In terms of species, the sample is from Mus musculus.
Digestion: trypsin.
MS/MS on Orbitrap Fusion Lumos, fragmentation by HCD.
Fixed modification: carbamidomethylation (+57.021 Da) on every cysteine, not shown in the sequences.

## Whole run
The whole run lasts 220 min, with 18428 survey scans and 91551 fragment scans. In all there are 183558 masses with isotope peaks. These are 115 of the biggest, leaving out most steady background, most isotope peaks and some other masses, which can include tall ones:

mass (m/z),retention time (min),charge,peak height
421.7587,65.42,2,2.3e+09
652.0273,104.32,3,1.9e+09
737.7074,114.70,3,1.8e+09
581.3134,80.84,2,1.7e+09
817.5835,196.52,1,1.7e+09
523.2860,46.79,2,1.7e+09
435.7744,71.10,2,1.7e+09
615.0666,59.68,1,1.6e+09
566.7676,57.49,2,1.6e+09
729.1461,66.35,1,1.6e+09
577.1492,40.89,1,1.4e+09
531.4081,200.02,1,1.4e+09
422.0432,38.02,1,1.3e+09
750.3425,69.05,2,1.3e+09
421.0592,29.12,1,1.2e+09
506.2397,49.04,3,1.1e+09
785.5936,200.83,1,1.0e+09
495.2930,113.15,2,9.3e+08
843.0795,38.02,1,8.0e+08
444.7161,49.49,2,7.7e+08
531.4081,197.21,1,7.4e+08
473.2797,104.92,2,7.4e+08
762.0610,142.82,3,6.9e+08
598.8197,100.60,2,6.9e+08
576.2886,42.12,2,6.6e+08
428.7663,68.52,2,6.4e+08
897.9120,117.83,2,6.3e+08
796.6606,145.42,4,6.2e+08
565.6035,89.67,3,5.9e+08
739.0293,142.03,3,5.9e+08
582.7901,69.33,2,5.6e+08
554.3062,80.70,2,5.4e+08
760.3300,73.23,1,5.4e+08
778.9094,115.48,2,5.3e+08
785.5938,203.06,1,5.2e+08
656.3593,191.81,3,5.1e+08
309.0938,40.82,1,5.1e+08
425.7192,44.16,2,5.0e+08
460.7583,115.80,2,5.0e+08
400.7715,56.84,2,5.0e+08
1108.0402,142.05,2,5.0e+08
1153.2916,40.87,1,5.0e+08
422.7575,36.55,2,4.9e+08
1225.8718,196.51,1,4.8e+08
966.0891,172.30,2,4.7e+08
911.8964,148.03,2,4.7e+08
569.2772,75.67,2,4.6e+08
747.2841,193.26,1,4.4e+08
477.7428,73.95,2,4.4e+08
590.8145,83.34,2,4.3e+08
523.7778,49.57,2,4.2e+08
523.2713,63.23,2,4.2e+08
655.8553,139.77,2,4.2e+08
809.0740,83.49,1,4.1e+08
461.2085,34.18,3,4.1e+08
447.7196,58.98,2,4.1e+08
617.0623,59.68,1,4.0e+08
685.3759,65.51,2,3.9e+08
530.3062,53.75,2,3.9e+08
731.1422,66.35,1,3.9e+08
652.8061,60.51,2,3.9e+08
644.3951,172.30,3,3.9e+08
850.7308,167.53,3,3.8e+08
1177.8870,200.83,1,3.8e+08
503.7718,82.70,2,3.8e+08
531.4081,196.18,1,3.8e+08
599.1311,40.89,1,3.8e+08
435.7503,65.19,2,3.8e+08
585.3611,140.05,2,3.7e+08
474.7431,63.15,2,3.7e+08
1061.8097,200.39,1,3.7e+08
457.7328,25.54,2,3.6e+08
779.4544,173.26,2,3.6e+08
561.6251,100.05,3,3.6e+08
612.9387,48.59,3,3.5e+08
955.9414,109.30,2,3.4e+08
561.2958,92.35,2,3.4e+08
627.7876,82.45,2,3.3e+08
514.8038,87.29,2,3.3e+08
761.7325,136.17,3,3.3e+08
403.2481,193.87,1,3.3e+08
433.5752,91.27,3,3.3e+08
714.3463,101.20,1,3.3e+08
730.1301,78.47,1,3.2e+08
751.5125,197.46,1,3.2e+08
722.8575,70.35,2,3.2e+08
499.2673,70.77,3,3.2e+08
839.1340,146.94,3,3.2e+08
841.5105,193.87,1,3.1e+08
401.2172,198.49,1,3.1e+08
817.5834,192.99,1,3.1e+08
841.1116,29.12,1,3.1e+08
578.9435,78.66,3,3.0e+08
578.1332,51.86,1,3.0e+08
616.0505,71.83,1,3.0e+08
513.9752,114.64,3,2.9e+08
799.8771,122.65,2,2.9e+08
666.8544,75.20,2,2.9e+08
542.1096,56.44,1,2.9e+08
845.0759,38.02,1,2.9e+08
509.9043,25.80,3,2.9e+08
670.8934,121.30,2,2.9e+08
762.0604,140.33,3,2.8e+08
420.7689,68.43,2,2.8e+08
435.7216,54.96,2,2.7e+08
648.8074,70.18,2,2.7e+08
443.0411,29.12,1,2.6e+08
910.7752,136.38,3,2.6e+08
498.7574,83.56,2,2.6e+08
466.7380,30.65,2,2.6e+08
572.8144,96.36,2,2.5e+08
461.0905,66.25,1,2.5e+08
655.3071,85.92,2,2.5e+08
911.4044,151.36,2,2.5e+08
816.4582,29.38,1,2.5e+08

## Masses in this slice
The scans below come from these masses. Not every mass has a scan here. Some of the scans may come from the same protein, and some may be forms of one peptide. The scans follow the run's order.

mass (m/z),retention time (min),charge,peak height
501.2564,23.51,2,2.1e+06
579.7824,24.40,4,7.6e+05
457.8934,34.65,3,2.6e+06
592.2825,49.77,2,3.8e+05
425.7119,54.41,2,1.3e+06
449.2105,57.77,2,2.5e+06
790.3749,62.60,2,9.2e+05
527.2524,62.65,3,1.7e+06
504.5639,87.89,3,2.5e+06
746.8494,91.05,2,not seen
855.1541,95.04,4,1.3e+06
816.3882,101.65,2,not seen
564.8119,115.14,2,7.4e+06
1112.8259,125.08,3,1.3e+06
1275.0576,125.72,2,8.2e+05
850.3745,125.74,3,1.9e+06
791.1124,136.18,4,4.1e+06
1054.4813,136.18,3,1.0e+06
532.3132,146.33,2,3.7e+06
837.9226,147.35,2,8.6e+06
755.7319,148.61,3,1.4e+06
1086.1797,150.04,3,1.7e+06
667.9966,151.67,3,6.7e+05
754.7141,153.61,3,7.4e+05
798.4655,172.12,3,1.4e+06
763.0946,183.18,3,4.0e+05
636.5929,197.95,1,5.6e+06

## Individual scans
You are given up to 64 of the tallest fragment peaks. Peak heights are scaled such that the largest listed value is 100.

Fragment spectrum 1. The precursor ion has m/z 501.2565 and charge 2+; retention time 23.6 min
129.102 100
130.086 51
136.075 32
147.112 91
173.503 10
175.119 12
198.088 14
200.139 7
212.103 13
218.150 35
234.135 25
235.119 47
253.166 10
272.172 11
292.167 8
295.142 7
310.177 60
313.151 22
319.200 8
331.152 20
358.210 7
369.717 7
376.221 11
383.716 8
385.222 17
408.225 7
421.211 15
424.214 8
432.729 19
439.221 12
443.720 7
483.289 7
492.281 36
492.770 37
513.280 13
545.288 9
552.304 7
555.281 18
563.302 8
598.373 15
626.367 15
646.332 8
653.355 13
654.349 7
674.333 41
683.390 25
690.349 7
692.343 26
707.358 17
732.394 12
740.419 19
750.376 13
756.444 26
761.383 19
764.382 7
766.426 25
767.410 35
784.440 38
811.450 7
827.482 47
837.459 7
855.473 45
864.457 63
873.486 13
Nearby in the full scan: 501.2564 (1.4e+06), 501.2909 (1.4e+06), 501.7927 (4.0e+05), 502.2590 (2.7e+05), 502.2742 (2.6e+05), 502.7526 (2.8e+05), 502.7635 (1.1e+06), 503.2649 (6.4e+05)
Sequence: HPNTIEYK (confidence 99%)
Ion assignments: 147.11 y1; 310.18 y2; 439.22 y3; 552.30 y4; 653.36 y5; 767.41 y6; 864.46 y7; 432.73 y7++; 235.12 b2; 563.30 b5; 692.34 b6; 129.10 y1-H2O; 130.09 y1-NH3; 292.17 y2-H2O; 421.21 y3-H2O; 750.38 y6-NH3; 424.21 y7-NH3++; 331.15 b3-H2O; 545.29 b5-H2O; 674.33 b6-H2O; 295.14 internal PNT-H2O; 313.15 internal PNT; 555.28 internal PNTIE; 136.08 Y immonium

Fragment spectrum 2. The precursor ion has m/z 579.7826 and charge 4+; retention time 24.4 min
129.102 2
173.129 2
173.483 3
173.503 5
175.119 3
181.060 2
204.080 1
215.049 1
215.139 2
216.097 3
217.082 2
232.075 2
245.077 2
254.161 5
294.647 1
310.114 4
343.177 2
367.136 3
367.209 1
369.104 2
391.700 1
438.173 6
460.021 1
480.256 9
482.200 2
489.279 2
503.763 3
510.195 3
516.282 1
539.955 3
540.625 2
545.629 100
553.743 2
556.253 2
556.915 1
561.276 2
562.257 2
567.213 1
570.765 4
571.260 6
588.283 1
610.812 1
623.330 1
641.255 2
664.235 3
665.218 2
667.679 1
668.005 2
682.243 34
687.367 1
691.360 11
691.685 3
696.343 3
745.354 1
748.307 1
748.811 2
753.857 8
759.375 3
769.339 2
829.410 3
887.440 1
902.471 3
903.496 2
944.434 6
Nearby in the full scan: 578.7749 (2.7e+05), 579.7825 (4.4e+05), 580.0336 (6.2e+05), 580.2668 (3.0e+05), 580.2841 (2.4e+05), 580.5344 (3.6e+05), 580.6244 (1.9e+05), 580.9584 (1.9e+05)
Sequence: DEAGHGDPRPEPRPTQSVQSR (confidence 90%)
Ion assignments: 175.12 y1; 489.28 y4; 902.47 y8; 691.36 y12++; 545.63 y14+++; 667.68 y18+++; 245.08 b2; 510.20 b5; 567.21 b6; 682.24 b7; 664.24 b7-H2O; 217.08 a2; 482.20 a5; 216.10 internal QS; 254.16 internal PR; 310.11 internal HGD; 367.14 internal GHGD; 480.26 internal PRPE

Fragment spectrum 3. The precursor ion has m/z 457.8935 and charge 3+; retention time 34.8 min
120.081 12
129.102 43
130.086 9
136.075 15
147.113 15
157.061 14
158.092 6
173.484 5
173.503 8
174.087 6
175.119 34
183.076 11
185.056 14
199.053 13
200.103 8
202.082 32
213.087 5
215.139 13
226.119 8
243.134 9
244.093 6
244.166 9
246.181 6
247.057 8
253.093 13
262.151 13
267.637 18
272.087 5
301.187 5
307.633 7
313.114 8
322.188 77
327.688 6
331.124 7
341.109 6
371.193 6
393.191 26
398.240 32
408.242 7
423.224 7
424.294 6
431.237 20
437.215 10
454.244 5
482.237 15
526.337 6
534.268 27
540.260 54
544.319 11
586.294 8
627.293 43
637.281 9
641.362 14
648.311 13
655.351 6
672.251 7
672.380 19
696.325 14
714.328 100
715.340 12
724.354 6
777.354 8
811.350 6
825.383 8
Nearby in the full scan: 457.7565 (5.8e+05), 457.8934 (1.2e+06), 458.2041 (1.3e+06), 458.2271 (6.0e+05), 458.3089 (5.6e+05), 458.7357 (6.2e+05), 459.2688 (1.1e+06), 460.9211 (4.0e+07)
Sequence: TKDHLENPDFR (confidence 99%)
Ion assignments: 175.12 y1; 322.19 y2; 437.22 y3; 534.27 y4; 267.64 y4++; 648.31 y5; 777.35 y6; 482.24 b4; 158.09 y1-NH3; 454.24 a4; 120.08 F immonium
Likely also present: SNSSFMSR (2+, m/z 458.20): 202.08 b2; 262.15 y2; 393.19 y3; 540.26 y4; 627.29 y5; 714.33 y6

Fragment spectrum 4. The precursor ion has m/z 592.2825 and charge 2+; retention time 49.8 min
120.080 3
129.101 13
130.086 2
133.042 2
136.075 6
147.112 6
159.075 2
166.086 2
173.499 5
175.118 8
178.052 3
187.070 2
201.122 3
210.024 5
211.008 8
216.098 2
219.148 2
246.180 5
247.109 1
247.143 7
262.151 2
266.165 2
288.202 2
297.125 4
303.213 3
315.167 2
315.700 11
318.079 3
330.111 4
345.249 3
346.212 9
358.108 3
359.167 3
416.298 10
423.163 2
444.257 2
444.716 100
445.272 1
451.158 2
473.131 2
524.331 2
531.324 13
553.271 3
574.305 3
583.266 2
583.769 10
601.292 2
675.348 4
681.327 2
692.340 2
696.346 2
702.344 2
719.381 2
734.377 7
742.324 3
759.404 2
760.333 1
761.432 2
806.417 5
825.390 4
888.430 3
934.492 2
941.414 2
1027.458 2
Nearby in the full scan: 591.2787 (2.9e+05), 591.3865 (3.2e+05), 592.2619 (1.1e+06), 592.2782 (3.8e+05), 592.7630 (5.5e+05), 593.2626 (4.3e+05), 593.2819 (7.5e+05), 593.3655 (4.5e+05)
Sequence: RSDELTFCR (confidence 90%)
Ion assignments: 175.12 y1; 583.27 y4; 696.35 y5; 825.39 y6; 1027.46 y8; 359.17 b3; 601.29 b5; 702.34 b6; 583.77 p-NH3++; 120.08 F immonium; 133.04 C(cam) immonium

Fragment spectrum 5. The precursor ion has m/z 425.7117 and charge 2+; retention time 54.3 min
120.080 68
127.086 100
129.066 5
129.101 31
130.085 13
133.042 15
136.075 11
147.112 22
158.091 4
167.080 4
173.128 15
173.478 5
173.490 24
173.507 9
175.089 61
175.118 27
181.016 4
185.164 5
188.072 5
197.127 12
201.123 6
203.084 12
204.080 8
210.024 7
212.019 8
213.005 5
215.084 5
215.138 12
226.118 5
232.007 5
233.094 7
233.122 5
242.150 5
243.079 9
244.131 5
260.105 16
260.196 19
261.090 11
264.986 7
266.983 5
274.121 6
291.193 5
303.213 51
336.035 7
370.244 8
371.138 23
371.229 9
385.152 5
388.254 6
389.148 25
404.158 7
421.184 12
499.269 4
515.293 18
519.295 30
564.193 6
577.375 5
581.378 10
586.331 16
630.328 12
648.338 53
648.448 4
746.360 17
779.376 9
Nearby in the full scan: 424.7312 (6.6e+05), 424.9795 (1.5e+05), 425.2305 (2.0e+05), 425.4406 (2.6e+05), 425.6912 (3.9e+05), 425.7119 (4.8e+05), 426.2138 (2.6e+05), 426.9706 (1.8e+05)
Sequence: AMEMQIK (confidence 99%)
Ion assignments: 147.11 y1; 260.20 y2; 388.25 y3; 519.30 y4; 648.34 y5; 779.38 y6; 203.08 b2; 129.10 y1-H2O; 130.09 y1-NH3; 370.24 y3-H2O; 371.23 y3-NH3; 630.33 y5-H2O; 175.09 a2; 371.14 internal EMQ-H2O; 389.15 internal EMQ

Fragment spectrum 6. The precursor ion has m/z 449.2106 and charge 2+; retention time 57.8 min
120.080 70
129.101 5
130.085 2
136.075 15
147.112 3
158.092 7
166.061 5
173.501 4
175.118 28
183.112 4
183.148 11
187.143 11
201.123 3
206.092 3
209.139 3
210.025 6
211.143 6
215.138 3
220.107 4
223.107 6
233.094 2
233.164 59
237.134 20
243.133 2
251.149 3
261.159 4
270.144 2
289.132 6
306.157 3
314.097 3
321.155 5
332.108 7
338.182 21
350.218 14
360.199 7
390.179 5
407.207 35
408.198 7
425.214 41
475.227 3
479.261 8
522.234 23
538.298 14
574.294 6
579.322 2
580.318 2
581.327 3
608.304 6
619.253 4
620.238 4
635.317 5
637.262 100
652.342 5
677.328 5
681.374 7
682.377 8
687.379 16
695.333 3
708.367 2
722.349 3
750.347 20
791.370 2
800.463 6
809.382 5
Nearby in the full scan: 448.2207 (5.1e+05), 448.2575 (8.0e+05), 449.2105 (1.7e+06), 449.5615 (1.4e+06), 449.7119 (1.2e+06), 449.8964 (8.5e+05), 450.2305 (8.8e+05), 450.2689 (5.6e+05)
Sequence: FIDDTMR (confidence 99%)
Ion assignments: 175.12 y1; 306.16 y2; 407.21 y3; 522.23 y4; 637.26 y5; 750.35 y6; 261.16 b2; 158.09 y1-NH3; 289.13 y2-NH3; 390.18 y3-NH3; 619.25 y5-H2O; 620.24 y5-NH3; 233.16 a2; 233.09 internal TM; 314.10 internal DDT-H2O; 332.11 internal DDT; 120.08 F immonium

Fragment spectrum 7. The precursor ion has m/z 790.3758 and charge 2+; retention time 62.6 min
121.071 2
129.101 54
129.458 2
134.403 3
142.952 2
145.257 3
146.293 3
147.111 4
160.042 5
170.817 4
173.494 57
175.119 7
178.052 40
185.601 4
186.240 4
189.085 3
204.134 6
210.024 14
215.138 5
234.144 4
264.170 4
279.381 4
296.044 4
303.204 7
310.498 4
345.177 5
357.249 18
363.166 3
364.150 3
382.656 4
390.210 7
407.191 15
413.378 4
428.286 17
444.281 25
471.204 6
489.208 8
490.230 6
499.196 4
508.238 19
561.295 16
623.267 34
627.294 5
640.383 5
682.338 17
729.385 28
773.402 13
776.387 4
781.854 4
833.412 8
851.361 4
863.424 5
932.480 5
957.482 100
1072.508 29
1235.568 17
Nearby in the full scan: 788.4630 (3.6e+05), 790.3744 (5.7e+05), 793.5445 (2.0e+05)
Sequence: SEKYDPMPLESQR (confidence 99%)
Ion assignments: 175.12 y1; 390.21 y3; 729.39 y6; 957.48 y8; 1072.51 y9; 1235.57 y10; 682.34 y11++; 345.18 b3; 508.24 b4; 623.27 b5; 851.36 b7; 490.23 b4-H2O; 189.09 a2; 781.85 p-NH3++; 407.19 internal KYD

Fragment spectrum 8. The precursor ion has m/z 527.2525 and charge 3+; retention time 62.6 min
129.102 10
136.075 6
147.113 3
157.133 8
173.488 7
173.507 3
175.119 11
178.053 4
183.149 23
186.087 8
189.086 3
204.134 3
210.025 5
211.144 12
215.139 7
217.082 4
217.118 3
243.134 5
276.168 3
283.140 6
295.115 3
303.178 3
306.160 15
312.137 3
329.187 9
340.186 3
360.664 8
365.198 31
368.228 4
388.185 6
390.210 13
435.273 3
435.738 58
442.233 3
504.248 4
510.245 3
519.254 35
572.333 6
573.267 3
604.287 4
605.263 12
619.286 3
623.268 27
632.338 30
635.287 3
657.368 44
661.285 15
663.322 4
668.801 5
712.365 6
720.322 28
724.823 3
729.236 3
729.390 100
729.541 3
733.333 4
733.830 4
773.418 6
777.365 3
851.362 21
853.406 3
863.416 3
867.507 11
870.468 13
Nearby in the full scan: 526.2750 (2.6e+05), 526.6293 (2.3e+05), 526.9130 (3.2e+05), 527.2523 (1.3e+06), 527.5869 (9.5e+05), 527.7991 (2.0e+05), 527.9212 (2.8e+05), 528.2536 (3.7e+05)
Same neutral mass as scan 7, in a different charge state and at about the same time. Recurring here: that scan's b5, b7, y1, y3 and y6.
Sequence: SEKYDPMPLESQR (confidence 99%)
Ion assignments: 175.12 y1; 303.18 y2; 390.21 y3; 519.25 y4; 632.34 y5; 729.39 y6; 365.20 y6++; 217.08 b2; 623.27 b5; 312.14 b5++; 720.32 b6; 360.66 b6++; 851.36 b7; 712.37 y6-NH3; 605.26 b5-H2O; 189.09 a2; 183.15 internal PL-CO; 211.14 internal PL; 215.14 internal LE-CO; 243.13 internal LE; 340.19 internal PLE; 504.25 internal KYDP; 136.08 Y immonium

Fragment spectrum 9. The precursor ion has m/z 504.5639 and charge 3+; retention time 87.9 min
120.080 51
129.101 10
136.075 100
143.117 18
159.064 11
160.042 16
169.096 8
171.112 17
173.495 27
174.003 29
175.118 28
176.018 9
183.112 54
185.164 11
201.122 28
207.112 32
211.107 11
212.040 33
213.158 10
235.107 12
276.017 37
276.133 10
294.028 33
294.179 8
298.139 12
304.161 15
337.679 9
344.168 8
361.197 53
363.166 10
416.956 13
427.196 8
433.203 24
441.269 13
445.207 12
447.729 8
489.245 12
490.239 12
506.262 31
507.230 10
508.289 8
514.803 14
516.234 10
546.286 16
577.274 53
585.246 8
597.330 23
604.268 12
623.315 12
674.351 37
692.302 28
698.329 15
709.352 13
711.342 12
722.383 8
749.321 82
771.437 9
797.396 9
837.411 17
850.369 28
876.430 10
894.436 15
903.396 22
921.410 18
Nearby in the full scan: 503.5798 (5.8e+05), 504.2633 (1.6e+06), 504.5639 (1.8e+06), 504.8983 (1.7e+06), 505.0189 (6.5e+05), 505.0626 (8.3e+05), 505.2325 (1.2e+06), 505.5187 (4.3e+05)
Sequence: EVSFQATGDSEWR (confidence 99%)
Ion assignments: 175.12 y1; 361.20 y2; 490.24 y3; 577.27 y4; 692.30 y5; 749.32 y6; 850.37 y7; 921.41 y8; 344.17 y2-NH3; 903.40 y8-H2O; 516.23 y9-H2O++; 211.11 b2-H2O; 298.14 b3-H2O; 445.21 b4-H2O; 201.12 a2; 363.17 internal SFQ; 120.08 F immonium

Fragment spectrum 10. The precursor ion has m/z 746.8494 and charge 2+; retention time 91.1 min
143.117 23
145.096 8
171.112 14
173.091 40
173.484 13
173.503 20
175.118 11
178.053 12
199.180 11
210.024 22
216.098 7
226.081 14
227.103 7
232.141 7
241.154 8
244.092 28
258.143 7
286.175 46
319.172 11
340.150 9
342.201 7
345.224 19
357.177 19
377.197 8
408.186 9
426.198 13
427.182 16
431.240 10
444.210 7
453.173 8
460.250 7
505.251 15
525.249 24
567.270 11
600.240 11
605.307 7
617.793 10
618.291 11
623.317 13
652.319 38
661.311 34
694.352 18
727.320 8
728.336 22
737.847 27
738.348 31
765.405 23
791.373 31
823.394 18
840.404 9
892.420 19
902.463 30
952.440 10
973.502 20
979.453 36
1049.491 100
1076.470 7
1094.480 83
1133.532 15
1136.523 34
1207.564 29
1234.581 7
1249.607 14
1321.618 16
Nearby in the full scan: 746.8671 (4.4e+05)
Sequence: QDLSPEEAYDLGR (confidence 99%)
Ion assignments: 175.12 y1; 232.14 y2; 345.22 y3; 460.25 y4; 623.32 y5; 694.35 y6; 823.39 y7; 952.44 y8; 1049.49 y9; 525.25 y9++; 1136.52 y10; 1249.61 y11; 244.09 b2; 357.18 b3; 444.21 b4; 605.31 y5-H2O; 226.08 b2-H2O; 340.15 b3-NH3; 426.20 b4-H2O; 427.18 b4-NH3; 216.10 a2; 737.85 p-H2O++; 738.35 p-H2O++ 13C
Likely also present: AVSTCAHLFWSGR (2+, m/z 746.36): 171.11 b2; 258.14 b3; 319.17 y3; 505.25 y4; 652.32 y5; 727.32 b7; 765.41 y6; 840.40 b8; 902.46 y7; 973.50 y8; 1133.53 y9; 1234.58 y10; 1321.62 y11

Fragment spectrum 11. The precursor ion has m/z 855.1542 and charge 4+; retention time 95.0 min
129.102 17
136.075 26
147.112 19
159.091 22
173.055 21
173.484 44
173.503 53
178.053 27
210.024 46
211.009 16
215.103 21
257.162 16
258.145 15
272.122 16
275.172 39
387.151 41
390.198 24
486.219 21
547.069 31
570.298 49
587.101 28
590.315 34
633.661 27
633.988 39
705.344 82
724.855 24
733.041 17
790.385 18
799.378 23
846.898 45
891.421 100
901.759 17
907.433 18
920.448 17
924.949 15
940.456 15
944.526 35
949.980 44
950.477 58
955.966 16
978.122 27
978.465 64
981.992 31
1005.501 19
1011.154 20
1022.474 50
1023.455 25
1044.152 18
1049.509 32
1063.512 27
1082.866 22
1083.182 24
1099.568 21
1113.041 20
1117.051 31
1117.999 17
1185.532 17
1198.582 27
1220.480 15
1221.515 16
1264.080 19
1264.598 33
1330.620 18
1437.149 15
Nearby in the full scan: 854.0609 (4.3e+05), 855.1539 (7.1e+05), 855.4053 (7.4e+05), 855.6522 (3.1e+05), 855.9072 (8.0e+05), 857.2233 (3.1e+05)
Sequence: GDVDVNVEDKKDEHKPQGELYMWDSIDQK (confidence 90%)
Ion assignments: 147.11 y1; 275.17 y2; 390.20 y3; 590.32 y5; 705.34 y6; 891.42 y7; 1022.47 y8; 1185.53 y9; 978.12 y24+++; 1011.15 y25+++; 1049.51 y26+++; 173.06 b2; 272.12 b3; 387.15 b4; 486.22 b5; 1117.05 b20++; 1198.58 b21++; 799.38 b21+++; 1264.08 b22++; 129.10 y1-H2O; 257.16 y2-H2O; 258.15 y2-NH3; 846.90 y14-NH3++; 215.10 internal DV; 136.08 Y immonium; 159.09 W immonium; 978.47 y24+++ 13C

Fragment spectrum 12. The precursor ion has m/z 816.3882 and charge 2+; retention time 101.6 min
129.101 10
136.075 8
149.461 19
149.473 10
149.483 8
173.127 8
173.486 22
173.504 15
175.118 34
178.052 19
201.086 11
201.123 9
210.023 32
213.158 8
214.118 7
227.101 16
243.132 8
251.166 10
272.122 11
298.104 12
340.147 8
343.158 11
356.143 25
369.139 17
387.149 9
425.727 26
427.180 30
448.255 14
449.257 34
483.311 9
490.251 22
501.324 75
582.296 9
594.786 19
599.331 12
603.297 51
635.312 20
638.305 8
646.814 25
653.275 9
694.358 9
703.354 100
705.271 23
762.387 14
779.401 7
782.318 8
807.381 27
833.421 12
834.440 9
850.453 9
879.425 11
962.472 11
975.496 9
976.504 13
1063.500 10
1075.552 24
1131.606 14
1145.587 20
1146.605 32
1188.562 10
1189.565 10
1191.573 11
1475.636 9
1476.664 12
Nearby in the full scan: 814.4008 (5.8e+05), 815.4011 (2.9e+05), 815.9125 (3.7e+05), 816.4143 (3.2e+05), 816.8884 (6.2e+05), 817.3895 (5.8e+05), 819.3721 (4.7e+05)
Sequence: [Gln->pyro-Glu]-QDLSPEEAYDLGRR (confidence 99%)
Ion assignments: 175.12 y1; 501.32 y4; 850.45 y7; 425.73 y7++; 490.25 y8++; 603.30 y10++; 646.81 y11++; 703.35 y12++; 340.15 b3; 427.18 b4; 653.28 b6; 782.32 b7; 483.31 y4-H2O; 599.33 y5-NH3; 762.39 y6-NH3; 833.42 y7-NH3; 962.47 y8-NH3; 1188.56 y10-NH3; 594.79 y10-NH3++; 638.31 y11-NH3++; 694.36 y12-H2O++; 807.38 p-H2O++; 173.13 internal LS-CO; 201.09 internal EA; 201.12 internal LS; 227.10 internal PE; 356.14 internal PEE; 705.27 internal PEEAYD; 136.08 Y immonium; 1189.57 y10-NH3 13C

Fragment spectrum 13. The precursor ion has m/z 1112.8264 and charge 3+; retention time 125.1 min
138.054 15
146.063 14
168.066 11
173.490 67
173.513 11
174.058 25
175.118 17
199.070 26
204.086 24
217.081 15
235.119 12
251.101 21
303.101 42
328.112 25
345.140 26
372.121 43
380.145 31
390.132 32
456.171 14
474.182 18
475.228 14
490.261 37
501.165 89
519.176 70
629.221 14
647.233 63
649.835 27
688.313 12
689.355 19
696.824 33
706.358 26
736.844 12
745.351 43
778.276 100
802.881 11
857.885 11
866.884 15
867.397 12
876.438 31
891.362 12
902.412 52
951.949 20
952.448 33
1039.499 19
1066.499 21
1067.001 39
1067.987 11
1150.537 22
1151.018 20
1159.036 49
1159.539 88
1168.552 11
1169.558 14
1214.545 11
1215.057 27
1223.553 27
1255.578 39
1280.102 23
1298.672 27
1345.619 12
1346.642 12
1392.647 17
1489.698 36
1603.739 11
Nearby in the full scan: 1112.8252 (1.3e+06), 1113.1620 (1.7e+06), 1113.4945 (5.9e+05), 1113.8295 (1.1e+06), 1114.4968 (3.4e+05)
Sequence: [Acetyl]-MESEQMLEGQTQVAENPHSEYGLTDSVER (confidence 99%)
Ion assignments: 175.12 y1; 490.26 y4; 876.44 y8; 1039.50 y9; 1168.55 y10; 1255.58 y11; 1392.65 y12; 696.82 y12++; 1489.70 y13; 745.35 y13++; 1603.74 y14; 866.88 y15++; 902.41 y16++; 951.95 y17++; 1066.50 y19++; 1159.04 y21++; 1223.55 y22++; 1280.10 y23++; 1345.62 y24++; 174.06 b1; 303.10 b2; 390.13 b3; 519.18 b4; 647.23 b5; 778.28 b6; 891.36 b7; 688.31 y6-H2O; 1150.54 y10-H2O; 736.84 y13-NH3++; 857.89 y15-H2O++; 1214.55 y22-H2O++; 1215.06 y22-NH3++; 372.12 b3-H2O; 501.17 b4-H2O; 629.22 b5-H2O; 146.06 a1; 199.07 internal ES-H2O; 217.08 internal ES; 235.12 internal PH; 345.14 internal SEQ; 380.15 internal SEY; 474.18 internal ESEQ; 952.45 y17++ 13C; 1067.00 y19++ 13C; 1159.54 y21++ 13C; 1169.56 y10 13C

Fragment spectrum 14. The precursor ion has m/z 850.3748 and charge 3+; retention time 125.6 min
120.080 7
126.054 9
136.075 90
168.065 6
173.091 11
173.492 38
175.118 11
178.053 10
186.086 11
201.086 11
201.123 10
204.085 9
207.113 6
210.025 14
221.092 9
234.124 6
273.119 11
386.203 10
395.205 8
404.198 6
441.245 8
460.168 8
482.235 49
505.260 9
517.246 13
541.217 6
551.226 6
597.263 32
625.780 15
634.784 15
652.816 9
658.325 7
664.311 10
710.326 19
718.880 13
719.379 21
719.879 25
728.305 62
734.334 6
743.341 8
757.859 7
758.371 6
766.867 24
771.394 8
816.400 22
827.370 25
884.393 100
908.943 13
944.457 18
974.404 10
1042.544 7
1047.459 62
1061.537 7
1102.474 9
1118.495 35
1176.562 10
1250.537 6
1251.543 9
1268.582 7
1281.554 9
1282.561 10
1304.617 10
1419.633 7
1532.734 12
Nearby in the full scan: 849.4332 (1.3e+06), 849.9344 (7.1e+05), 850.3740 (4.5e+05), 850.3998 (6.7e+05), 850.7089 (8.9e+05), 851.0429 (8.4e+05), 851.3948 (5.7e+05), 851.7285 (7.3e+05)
Sequence: LSGQMFSTGSGNTYAYGVMDSGYR (confidence 99%)
Ion assignments: 175.12 y1; 395.21 y3; 482.24 y4; 597.26 y5; 728.31 y6; 827.37 y7; 884.39 y8; 1047.46 y9; 1118.50 y10; 1281.55 y11; 201.12 b2; 386.20 b4; 517.25 b5; 664.31 b6; 1250.54 b13-H2O; 1251.54 b13-NH3; 186.09 internal GQ; 221.09 internal YG; 273.12 internal SGQ; 120.08 F immonium; 136.08 Y immonium; 1282.56 y11 13C

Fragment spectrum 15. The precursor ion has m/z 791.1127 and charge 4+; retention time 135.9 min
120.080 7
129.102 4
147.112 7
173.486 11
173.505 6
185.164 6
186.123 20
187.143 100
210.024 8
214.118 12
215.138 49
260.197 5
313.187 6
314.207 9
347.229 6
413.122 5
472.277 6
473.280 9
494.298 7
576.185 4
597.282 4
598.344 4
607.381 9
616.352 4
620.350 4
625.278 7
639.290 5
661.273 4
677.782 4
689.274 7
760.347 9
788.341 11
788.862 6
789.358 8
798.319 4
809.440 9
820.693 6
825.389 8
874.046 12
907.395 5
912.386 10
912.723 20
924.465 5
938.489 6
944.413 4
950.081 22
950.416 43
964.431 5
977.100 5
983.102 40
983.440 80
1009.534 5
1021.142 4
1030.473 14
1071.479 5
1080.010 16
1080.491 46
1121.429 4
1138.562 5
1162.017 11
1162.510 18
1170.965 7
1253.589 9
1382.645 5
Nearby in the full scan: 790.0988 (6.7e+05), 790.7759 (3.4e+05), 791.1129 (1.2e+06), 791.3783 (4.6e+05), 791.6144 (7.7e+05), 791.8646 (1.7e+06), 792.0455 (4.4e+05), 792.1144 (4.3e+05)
Sequence: TLVLDCHYPEDEIGHEDEAESDIFSIK (confidence 99%)
Ion assignments: 147.11 y1; 260.20 y2; 347.23 y3; 494.30 y4; 607.38 y5; 809.44 y7; 938.49 y8; 1138.56 y10; 1253.59 y11; 1382.65 y12; 760.35 y13++; 788.86 y14++; 1080.49 y19++; 1162.02 y20++; 820.69 y21+++; 874.05 y22+++; 912.39 y23+++; 950.08 y24+++; 983.10 y25+++; 215.14 b2; 314.21 b3; 129.10 y1-H2O; 1071.48 y19-H2O++; 187.14 a2; 413.12 internal DCH; 576.19 internal DCHY; 120.08 F immonium; 789.36 y14++ 13C; 912.72 y23+++ 13C; 950.42 y24+++ 13C; 983.44 y25+++ 13C; 1162.51 y20++ 13C
Likely also present: NVVFVDMGHSAYQVSVCAFNK (3+, m/z 791.38): 214.12 b2; 313.19 b3; 639.29 y5; 825.39 y7; 924.47 y8

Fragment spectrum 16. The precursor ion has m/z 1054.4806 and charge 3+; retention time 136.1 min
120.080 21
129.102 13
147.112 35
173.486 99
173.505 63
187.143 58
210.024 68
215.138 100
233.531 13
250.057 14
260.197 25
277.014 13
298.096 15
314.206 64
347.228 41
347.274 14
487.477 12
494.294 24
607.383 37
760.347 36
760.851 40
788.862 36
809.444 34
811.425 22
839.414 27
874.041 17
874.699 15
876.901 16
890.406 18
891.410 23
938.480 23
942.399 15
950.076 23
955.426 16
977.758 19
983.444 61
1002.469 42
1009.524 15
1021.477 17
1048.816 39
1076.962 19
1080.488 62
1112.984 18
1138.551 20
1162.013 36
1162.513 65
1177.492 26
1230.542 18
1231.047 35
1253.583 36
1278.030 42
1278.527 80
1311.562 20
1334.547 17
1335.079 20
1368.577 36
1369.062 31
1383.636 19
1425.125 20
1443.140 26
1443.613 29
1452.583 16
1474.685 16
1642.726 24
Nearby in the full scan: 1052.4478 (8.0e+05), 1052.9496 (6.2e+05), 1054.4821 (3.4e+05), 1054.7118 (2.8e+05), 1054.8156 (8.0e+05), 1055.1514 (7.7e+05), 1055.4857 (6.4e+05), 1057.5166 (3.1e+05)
The same neutral mass as scan 15, in a different charge state and at about the same time. Recurring here: scan 15's y8, y10, y11, y13++, y14++, y19++, y20++ and y24+++.
Sequence: TLVLDCHYPEDEIGHEDEAESDIFSIK (confidence 99%)
Ion assignments: 147.11 y1; 260.20 y2; 347.23 y3; 494.29 y4; 607.38 y5; 809.44 y7; 938.48 y8; 1009.52 y9; 1138.55 y10; 1253.58 y11; 760.35 y13++; 788.86 y14++; 1080.49 y19++; 1162.01 y20++; 1230.54 y21++; 950.08 y24+++; 215.14 b2; 314.21 b3; 839.41 b7; 1002.47 b8; 1642.73 b14; 890.41 b15++; 1076.96 b18++; 1278.03 b22++; 1334.55 b23++; 129.10 y1-H2O; 187.14 a2; 1048.82 p-NH3+++; 298.10 internal CH; 120.08 F immonium; 760.85 y13++ 13C; 1162.51 y20++ 13C; 1231.05 y21++ 13C; 1278.53 b22++ 13C

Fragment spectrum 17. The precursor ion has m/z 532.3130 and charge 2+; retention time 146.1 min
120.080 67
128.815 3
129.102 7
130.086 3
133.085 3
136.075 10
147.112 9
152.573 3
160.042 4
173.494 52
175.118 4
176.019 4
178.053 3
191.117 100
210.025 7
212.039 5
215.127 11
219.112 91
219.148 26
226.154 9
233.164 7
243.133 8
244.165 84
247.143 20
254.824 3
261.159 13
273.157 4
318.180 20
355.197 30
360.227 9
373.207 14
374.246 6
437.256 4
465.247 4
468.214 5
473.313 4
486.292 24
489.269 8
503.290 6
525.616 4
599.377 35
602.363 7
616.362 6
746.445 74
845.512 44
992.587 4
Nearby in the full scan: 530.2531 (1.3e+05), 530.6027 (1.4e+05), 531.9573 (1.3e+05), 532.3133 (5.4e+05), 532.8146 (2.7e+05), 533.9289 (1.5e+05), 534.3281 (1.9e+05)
Sequence: AFVFILEPK (confidence 99%)
Ion assignments: 147.11 y1; 244.17 y2; 373.21 y3; 486.29 y4; 599.38 y5; 746.45 y6; 845.51 y7; 992.59 y8; 219.11 b2; 318.18 b3; 465.25 b4; 129.10 y1-H2O; 130.09 y1-NH3; 226.15 y2-H2O; 355.20 y3-H2O; 191.12 a2; 437.26 a4; 219.15 internal FV-CO; 233.16 internal FI-CO; 243.13 internal LE; 247.14 internal FV; 261.16 internal FI; 360.23 internal VFI; 374.25 internal FIL; 473.31 internal VFIL; 120.08 F immonium

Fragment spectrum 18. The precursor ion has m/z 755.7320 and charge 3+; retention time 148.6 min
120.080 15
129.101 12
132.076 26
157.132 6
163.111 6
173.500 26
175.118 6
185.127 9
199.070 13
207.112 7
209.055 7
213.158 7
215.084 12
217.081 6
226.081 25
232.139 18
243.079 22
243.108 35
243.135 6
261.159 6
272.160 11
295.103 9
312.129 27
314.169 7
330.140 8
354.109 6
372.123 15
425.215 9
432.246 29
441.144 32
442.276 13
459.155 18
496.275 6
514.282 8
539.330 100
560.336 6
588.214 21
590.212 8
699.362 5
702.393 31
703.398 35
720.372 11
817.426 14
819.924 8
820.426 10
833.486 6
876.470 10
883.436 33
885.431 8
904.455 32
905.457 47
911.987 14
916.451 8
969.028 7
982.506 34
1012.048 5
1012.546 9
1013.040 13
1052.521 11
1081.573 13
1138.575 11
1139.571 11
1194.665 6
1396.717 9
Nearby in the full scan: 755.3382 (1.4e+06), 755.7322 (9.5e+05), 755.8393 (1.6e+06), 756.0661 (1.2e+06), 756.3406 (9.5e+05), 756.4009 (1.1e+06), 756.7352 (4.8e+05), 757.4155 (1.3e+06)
Sequence: NQSIAIELSDLVVYCKPTSK (confidence 99%)
Ion assignments: 432.25 y4; 560.34 y5; 720.37 y6; 883.44 y7; 982.51 y8; 1081.57 y9; 1194.67 y10; 1396.72 y12; 819.92 y14++; 876.47 y15++; 911.99 y16++; 1012.05 y18++; 243.11 b2; 330.14 b3; 129.10 y1-H2O; 272.16 y5-NH3++; 226.08 b2-NH3; 312.13 b3-H2O; 425.22 b4-H2O; 314.17 internal AIE; 820.43 y14++ 13C; 1012.55 y18++ 13C; 1013.04 y18++ 13C2

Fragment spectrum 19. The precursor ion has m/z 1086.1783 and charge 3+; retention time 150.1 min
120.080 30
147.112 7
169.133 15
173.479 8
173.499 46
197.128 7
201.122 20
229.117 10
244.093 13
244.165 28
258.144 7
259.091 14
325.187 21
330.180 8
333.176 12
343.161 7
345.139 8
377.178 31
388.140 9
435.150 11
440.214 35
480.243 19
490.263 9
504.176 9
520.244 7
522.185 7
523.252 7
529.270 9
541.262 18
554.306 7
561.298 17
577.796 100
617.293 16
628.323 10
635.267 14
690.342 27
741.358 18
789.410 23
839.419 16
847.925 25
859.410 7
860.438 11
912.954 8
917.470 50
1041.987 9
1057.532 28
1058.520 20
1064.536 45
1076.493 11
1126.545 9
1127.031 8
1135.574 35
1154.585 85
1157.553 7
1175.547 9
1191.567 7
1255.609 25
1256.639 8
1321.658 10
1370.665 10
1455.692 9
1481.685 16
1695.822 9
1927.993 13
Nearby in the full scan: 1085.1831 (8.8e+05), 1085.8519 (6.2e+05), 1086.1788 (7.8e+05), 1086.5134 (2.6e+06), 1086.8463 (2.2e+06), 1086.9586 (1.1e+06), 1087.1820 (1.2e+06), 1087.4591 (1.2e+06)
Sequence: LSFGDDIEQAVEEEPVQDTPPTELHFGEK (confidence 99%)
Ion assignments: 147.11 y1; 333.18 y3; 480.24 y4; 617.29 y5; 1057.53 y9; 529.27 y9++; 1154.59 y10; 577.80 y10++; 1255.61 y11; 628.32 y11++; 1370.67 y12; 847.93 y15++; 1126.55 y20++; 201.12 b2; 520.24 b5; 635.27 b6; 1076.49 b10; 1175.55 b11; 258.14 y2-H2O; 1481.69 y13-NH3; 741.36 y13-NH3++; 839.42 y15-NH3++; 330.18 b3-H2O; 1157.55 b11-H2O; 169.13 internal PV-CO; 197.13 internal PV; 229.12 internal DI; 259.09 internal EE; 325.19 internal PVQ; 343.16 internal VQD; 345.14 internal QDT; 435.15 internal FGDD; 440.21 internal PVQD; 541.26 internal PVQDT; 120.08 F immonium
Likely also present: DQGSCGSCWAFGAVEAISDR (2+, m/z 1086.96): 244.09 b2; 377.18 y3; 490.26 y4; 561.30 y5; 690.34 y6; 789.41 y7; 917.47 y9; 1064.54 y10; 1135.57 y11; 1321.66 y12

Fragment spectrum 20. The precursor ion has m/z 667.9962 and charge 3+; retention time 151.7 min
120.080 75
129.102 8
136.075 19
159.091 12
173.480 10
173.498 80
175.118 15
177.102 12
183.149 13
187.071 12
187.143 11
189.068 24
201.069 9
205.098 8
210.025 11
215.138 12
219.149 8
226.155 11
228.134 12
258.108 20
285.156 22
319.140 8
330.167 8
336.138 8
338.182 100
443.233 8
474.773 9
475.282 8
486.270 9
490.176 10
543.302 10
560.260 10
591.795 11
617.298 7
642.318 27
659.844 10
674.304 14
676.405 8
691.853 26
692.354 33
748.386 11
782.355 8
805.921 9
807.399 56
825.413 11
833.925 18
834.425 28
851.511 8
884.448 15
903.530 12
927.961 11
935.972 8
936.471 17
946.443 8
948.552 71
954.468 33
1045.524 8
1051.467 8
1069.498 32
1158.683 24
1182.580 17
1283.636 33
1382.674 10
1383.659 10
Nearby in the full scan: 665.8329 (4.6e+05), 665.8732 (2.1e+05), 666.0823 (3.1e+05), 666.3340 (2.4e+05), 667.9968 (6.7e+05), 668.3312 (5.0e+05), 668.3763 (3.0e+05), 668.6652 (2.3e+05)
Sequence: MGFGNLVTLDFPKEDYR (confidence 99%)
Ion assignments: 175.12 y1; 338.18 y2; 807.40 y6; 954.47 y7; 1069.50 y8; 1182.58 y9; 591.80 y9++; 1283.64 y10; 642.32 y10++; 691.85 y11++; 748.39 y12++; 833.93 y14++; 935.97 y16++; 189.07 b2; 336.14 b3; 825.41 y14-NH3++; 490.18 b5-NH3; 177.10 internal GF-CO; 187.14 internal TL-CO; 205.10 internal GF; 215.14 internal TL; 226.16 internal PK; 228.13 internal NL; 285.16 internal GNL; 319.14 internal FGN; 330.17 internal TLD; 120.08 F immonium; 136.08 Y immonium; 692.35 y11++ 13C; 834.43 y14++ 13C; 936.47 y16++ 13C

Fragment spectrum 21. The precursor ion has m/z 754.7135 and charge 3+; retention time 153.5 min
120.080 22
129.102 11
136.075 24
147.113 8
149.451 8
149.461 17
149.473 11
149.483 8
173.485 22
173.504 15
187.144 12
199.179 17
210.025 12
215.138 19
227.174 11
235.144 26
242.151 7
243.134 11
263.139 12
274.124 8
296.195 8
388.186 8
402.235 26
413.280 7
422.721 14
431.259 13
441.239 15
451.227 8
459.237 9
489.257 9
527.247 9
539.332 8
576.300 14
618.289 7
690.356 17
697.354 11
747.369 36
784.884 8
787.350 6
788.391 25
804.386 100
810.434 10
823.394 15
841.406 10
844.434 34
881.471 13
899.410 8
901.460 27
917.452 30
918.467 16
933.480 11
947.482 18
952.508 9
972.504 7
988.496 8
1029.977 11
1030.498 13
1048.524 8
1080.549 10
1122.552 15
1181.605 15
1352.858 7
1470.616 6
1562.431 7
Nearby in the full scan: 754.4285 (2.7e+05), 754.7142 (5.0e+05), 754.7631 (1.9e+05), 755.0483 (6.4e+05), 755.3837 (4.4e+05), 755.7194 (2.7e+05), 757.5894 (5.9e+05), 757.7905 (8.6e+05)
Sequence: ILSVIGECLDNFGPGCVGVQK (confidence 90%)
Ion assignments: 147.11 y1; 431.26 y4; 690.36 y6; 747.37 y7; 844.43 y8; 422.72 y8++; 901.46 y9; 451.23 y9++; 1048.52 y10; 227.17 b2; 413.28 b4; 129.10 y1-H2O; 296.20 b3-H2O; 199.18 a2; 120.08 F immonium

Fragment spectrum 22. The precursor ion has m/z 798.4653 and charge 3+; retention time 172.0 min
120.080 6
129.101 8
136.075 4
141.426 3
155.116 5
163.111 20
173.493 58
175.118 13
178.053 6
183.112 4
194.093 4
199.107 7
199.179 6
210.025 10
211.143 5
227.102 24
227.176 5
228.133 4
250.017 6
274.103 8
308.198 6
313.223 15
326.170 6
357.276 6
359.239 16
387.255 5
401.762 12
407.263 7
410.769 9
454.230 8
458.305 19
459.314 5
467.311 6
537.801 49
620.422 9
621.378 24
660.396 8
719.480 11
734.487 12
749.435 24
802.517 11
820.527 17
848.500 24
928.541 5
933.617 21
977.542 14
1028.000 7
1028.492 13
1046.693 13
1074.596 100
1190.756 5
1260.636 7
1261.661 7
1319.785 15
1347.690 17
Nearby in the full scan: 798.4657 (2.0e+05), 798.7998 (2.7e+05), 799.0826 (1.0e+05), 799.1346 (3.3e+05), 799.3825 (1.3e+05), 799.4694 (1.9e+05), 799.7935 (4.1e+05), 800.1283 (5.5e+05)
Sequence: KLAPPLVTLLSGEPEVQYVALR (confidence 99%)
Ion assignments: 175.12 y1; 359.24 y3; 458.31 y4; 621.38 y5; 749.44 y6; 848.50 y7; 977.54 y8; 1074.60 y9; 537.80 y9++; 1260.64 y11; 1347.69 y12; 313.22 b3; 620.42 b6; 719.48 b7; 820.53 b8; 410.77 b8++; 933.62 b9; 467.31 b9++; 1046.69 b10; 1190.76 b12; 1319.79 b13; 660.40 b13++; 802.52 b8-H2O; 401.76 b8-H2O++; 199.11 internal EP-CO; 199.18 internal LL-CO; 211.14 internal PL; 227.10 internal EP; 227.18 internal LL; 228.13 internal VQ; 274.10 internal SGE; 308.20 internal PPL; 326.17 internal PEV; 407.26 internal PPLV; 454.23 internal PEVQ; 136.08 Y immonium

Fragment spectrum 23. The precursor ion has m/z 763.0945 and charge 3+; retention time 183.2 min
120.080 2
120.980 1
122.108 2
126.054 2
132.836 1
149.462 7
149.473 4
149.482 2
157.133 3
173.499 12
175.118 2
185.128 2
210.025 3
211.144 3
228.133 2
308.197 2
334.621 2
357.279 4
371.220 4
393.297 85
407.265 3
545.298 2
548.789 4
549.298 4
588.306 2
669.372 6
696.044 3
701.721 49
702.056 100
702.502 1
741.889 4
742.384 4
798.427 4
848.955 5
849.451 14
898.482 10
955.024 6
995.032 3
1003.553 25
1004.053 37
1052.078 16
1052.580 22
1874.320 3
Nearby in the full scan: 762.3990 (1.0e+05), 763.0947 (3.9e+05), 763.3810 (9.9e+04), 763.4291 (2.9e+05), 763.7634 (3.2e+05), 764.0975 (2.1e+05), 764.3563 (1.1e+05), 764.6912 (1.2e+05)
Sequence: LAPPLVTLLSGEPEVQYVALR and a sodium ion in place of a proton (+21.982 Da), position not fixed by the fragments (confidence 40%)
Ion assignments: 175.12 y1; 548.79 y9++; 741.89 y13++; 798.43 y14++; 848.96 y15++; 898.48 y16++; 955.02 y17++; 1003.55 y18++; 669.37 y18+++; 1052.08 y19++; 701.72 y19+++; 185.13 b2; 995.03 y18-NH3++; 157.13 a2; 702.06 y19+++ 13C; 742.38 y13++ 13C; 1004.05 y18++ 13C; 1052.58 y19++ 13C

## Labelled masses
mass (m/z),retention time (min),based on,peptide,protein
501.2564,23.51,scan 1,HPNTIEYK,Taok3
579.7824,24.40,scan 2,DEAGHGDPRPEPRPTQSVQSR,Taok3
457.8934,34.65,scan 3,TKDHLENPDFR,Plcg2
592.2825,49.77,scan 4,RSDELTFCR,Plcg2
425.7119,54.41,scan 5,AMEMQIK,Taok3
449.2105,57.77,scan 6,FIDDTMR,Plcg2
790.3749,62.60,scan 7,SEKYDPMPLESQR,Plcg2
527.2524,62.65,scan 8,SEKYDPMPLESQR,Plcg2
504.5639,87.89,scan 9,EVSFQATGDSEWR,C1qbp
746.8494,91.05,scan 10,QDLSPEEAYDLGR,Psmb8
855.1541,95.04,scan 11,GDVDVNVEDKKDEHKPQGELYMWDSIDQK,Plcg2
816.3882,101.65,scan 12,[Gln->pyro-Glu]-QDLSPEEAYDLGRR,Psmb8
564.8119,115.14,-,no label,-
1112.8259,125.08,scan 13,[Acetyl]-MESEQMLEGQTQVAENPHSEYGLTDSVER,Dpy30
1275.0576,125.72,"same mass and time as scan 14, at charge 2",LSGQMFSTGSGNTYAYGVMDSGYR,Psmb8
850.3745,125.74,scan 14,LSGQMFSTGSGNTYAYGVMDSGYR,Psmb8
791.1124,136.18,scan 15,TLVLDCHYPEDEIGHEDEAESDIFSIK,C1qbp
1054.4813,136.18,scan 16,TLVLDCHYPEDEIGHEDEAESDIFSIK,C1qbp
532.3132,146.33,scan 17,AFVFILEPK,Plcg2
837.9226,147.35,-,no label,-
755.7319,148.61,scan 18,NQSIAIELSDLVVYCKPTSK,Plcg2
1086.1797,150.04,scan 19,LSFGDDIEQAVEEEPVQDTPPTELHFGEK,Plcg2
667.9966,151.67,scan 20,MGFGNLVTLDFPKEDYR,Taok3
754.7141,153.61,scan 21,ILSVIGECLDNFGPGCVGVQK,Mtpap
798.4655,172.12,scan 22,KLAPPLVTLLSGEPEVQYVALR,Ap2b1
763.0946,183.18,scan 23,"LAPPLVTLLSGEPEVQYVALR, carrying a sodium ion in place of a proton (+21.982 Da) at an undetermined site (only a guess)","Ap2b1, if the peptide is right"
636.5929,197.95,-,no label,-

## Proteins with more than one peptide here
- Scans 1, 2, 5 and 20: 4 peptides of Serine/threonine-protein kinase TAO3 (Taok3, Q8BYC6). These scans cover residues 81-88, 405-425, 714-720 and 882-898 of its 898 residues.
- Scans 3, 4, 6, 7, 8, 11, 17, 18 and 19: 8 peptides of 1-phosphatidylinositol 4,5-bisphosphate phosphodiesterase gamma-2 (Plcg2, Q8CIH5). These scans cover residues 272-278, 462-490, 503-531, 784-792, 871-879, 923-953 and 1045-1057 of its 1265 residues.
- Scans 9, 15 and 16: 2 peptides of Complement component 1 Q subcomponent-binding protein, mitochondrial (C1qbp, O35658). These scans cover residues 177-216 of its 278 residues.
- Scans 10, 12 and 14: 3 peptides of Proteasome subunit beta type-8 (Psmb8, P28063). These scans cover residues 193-230 of its 276 residues.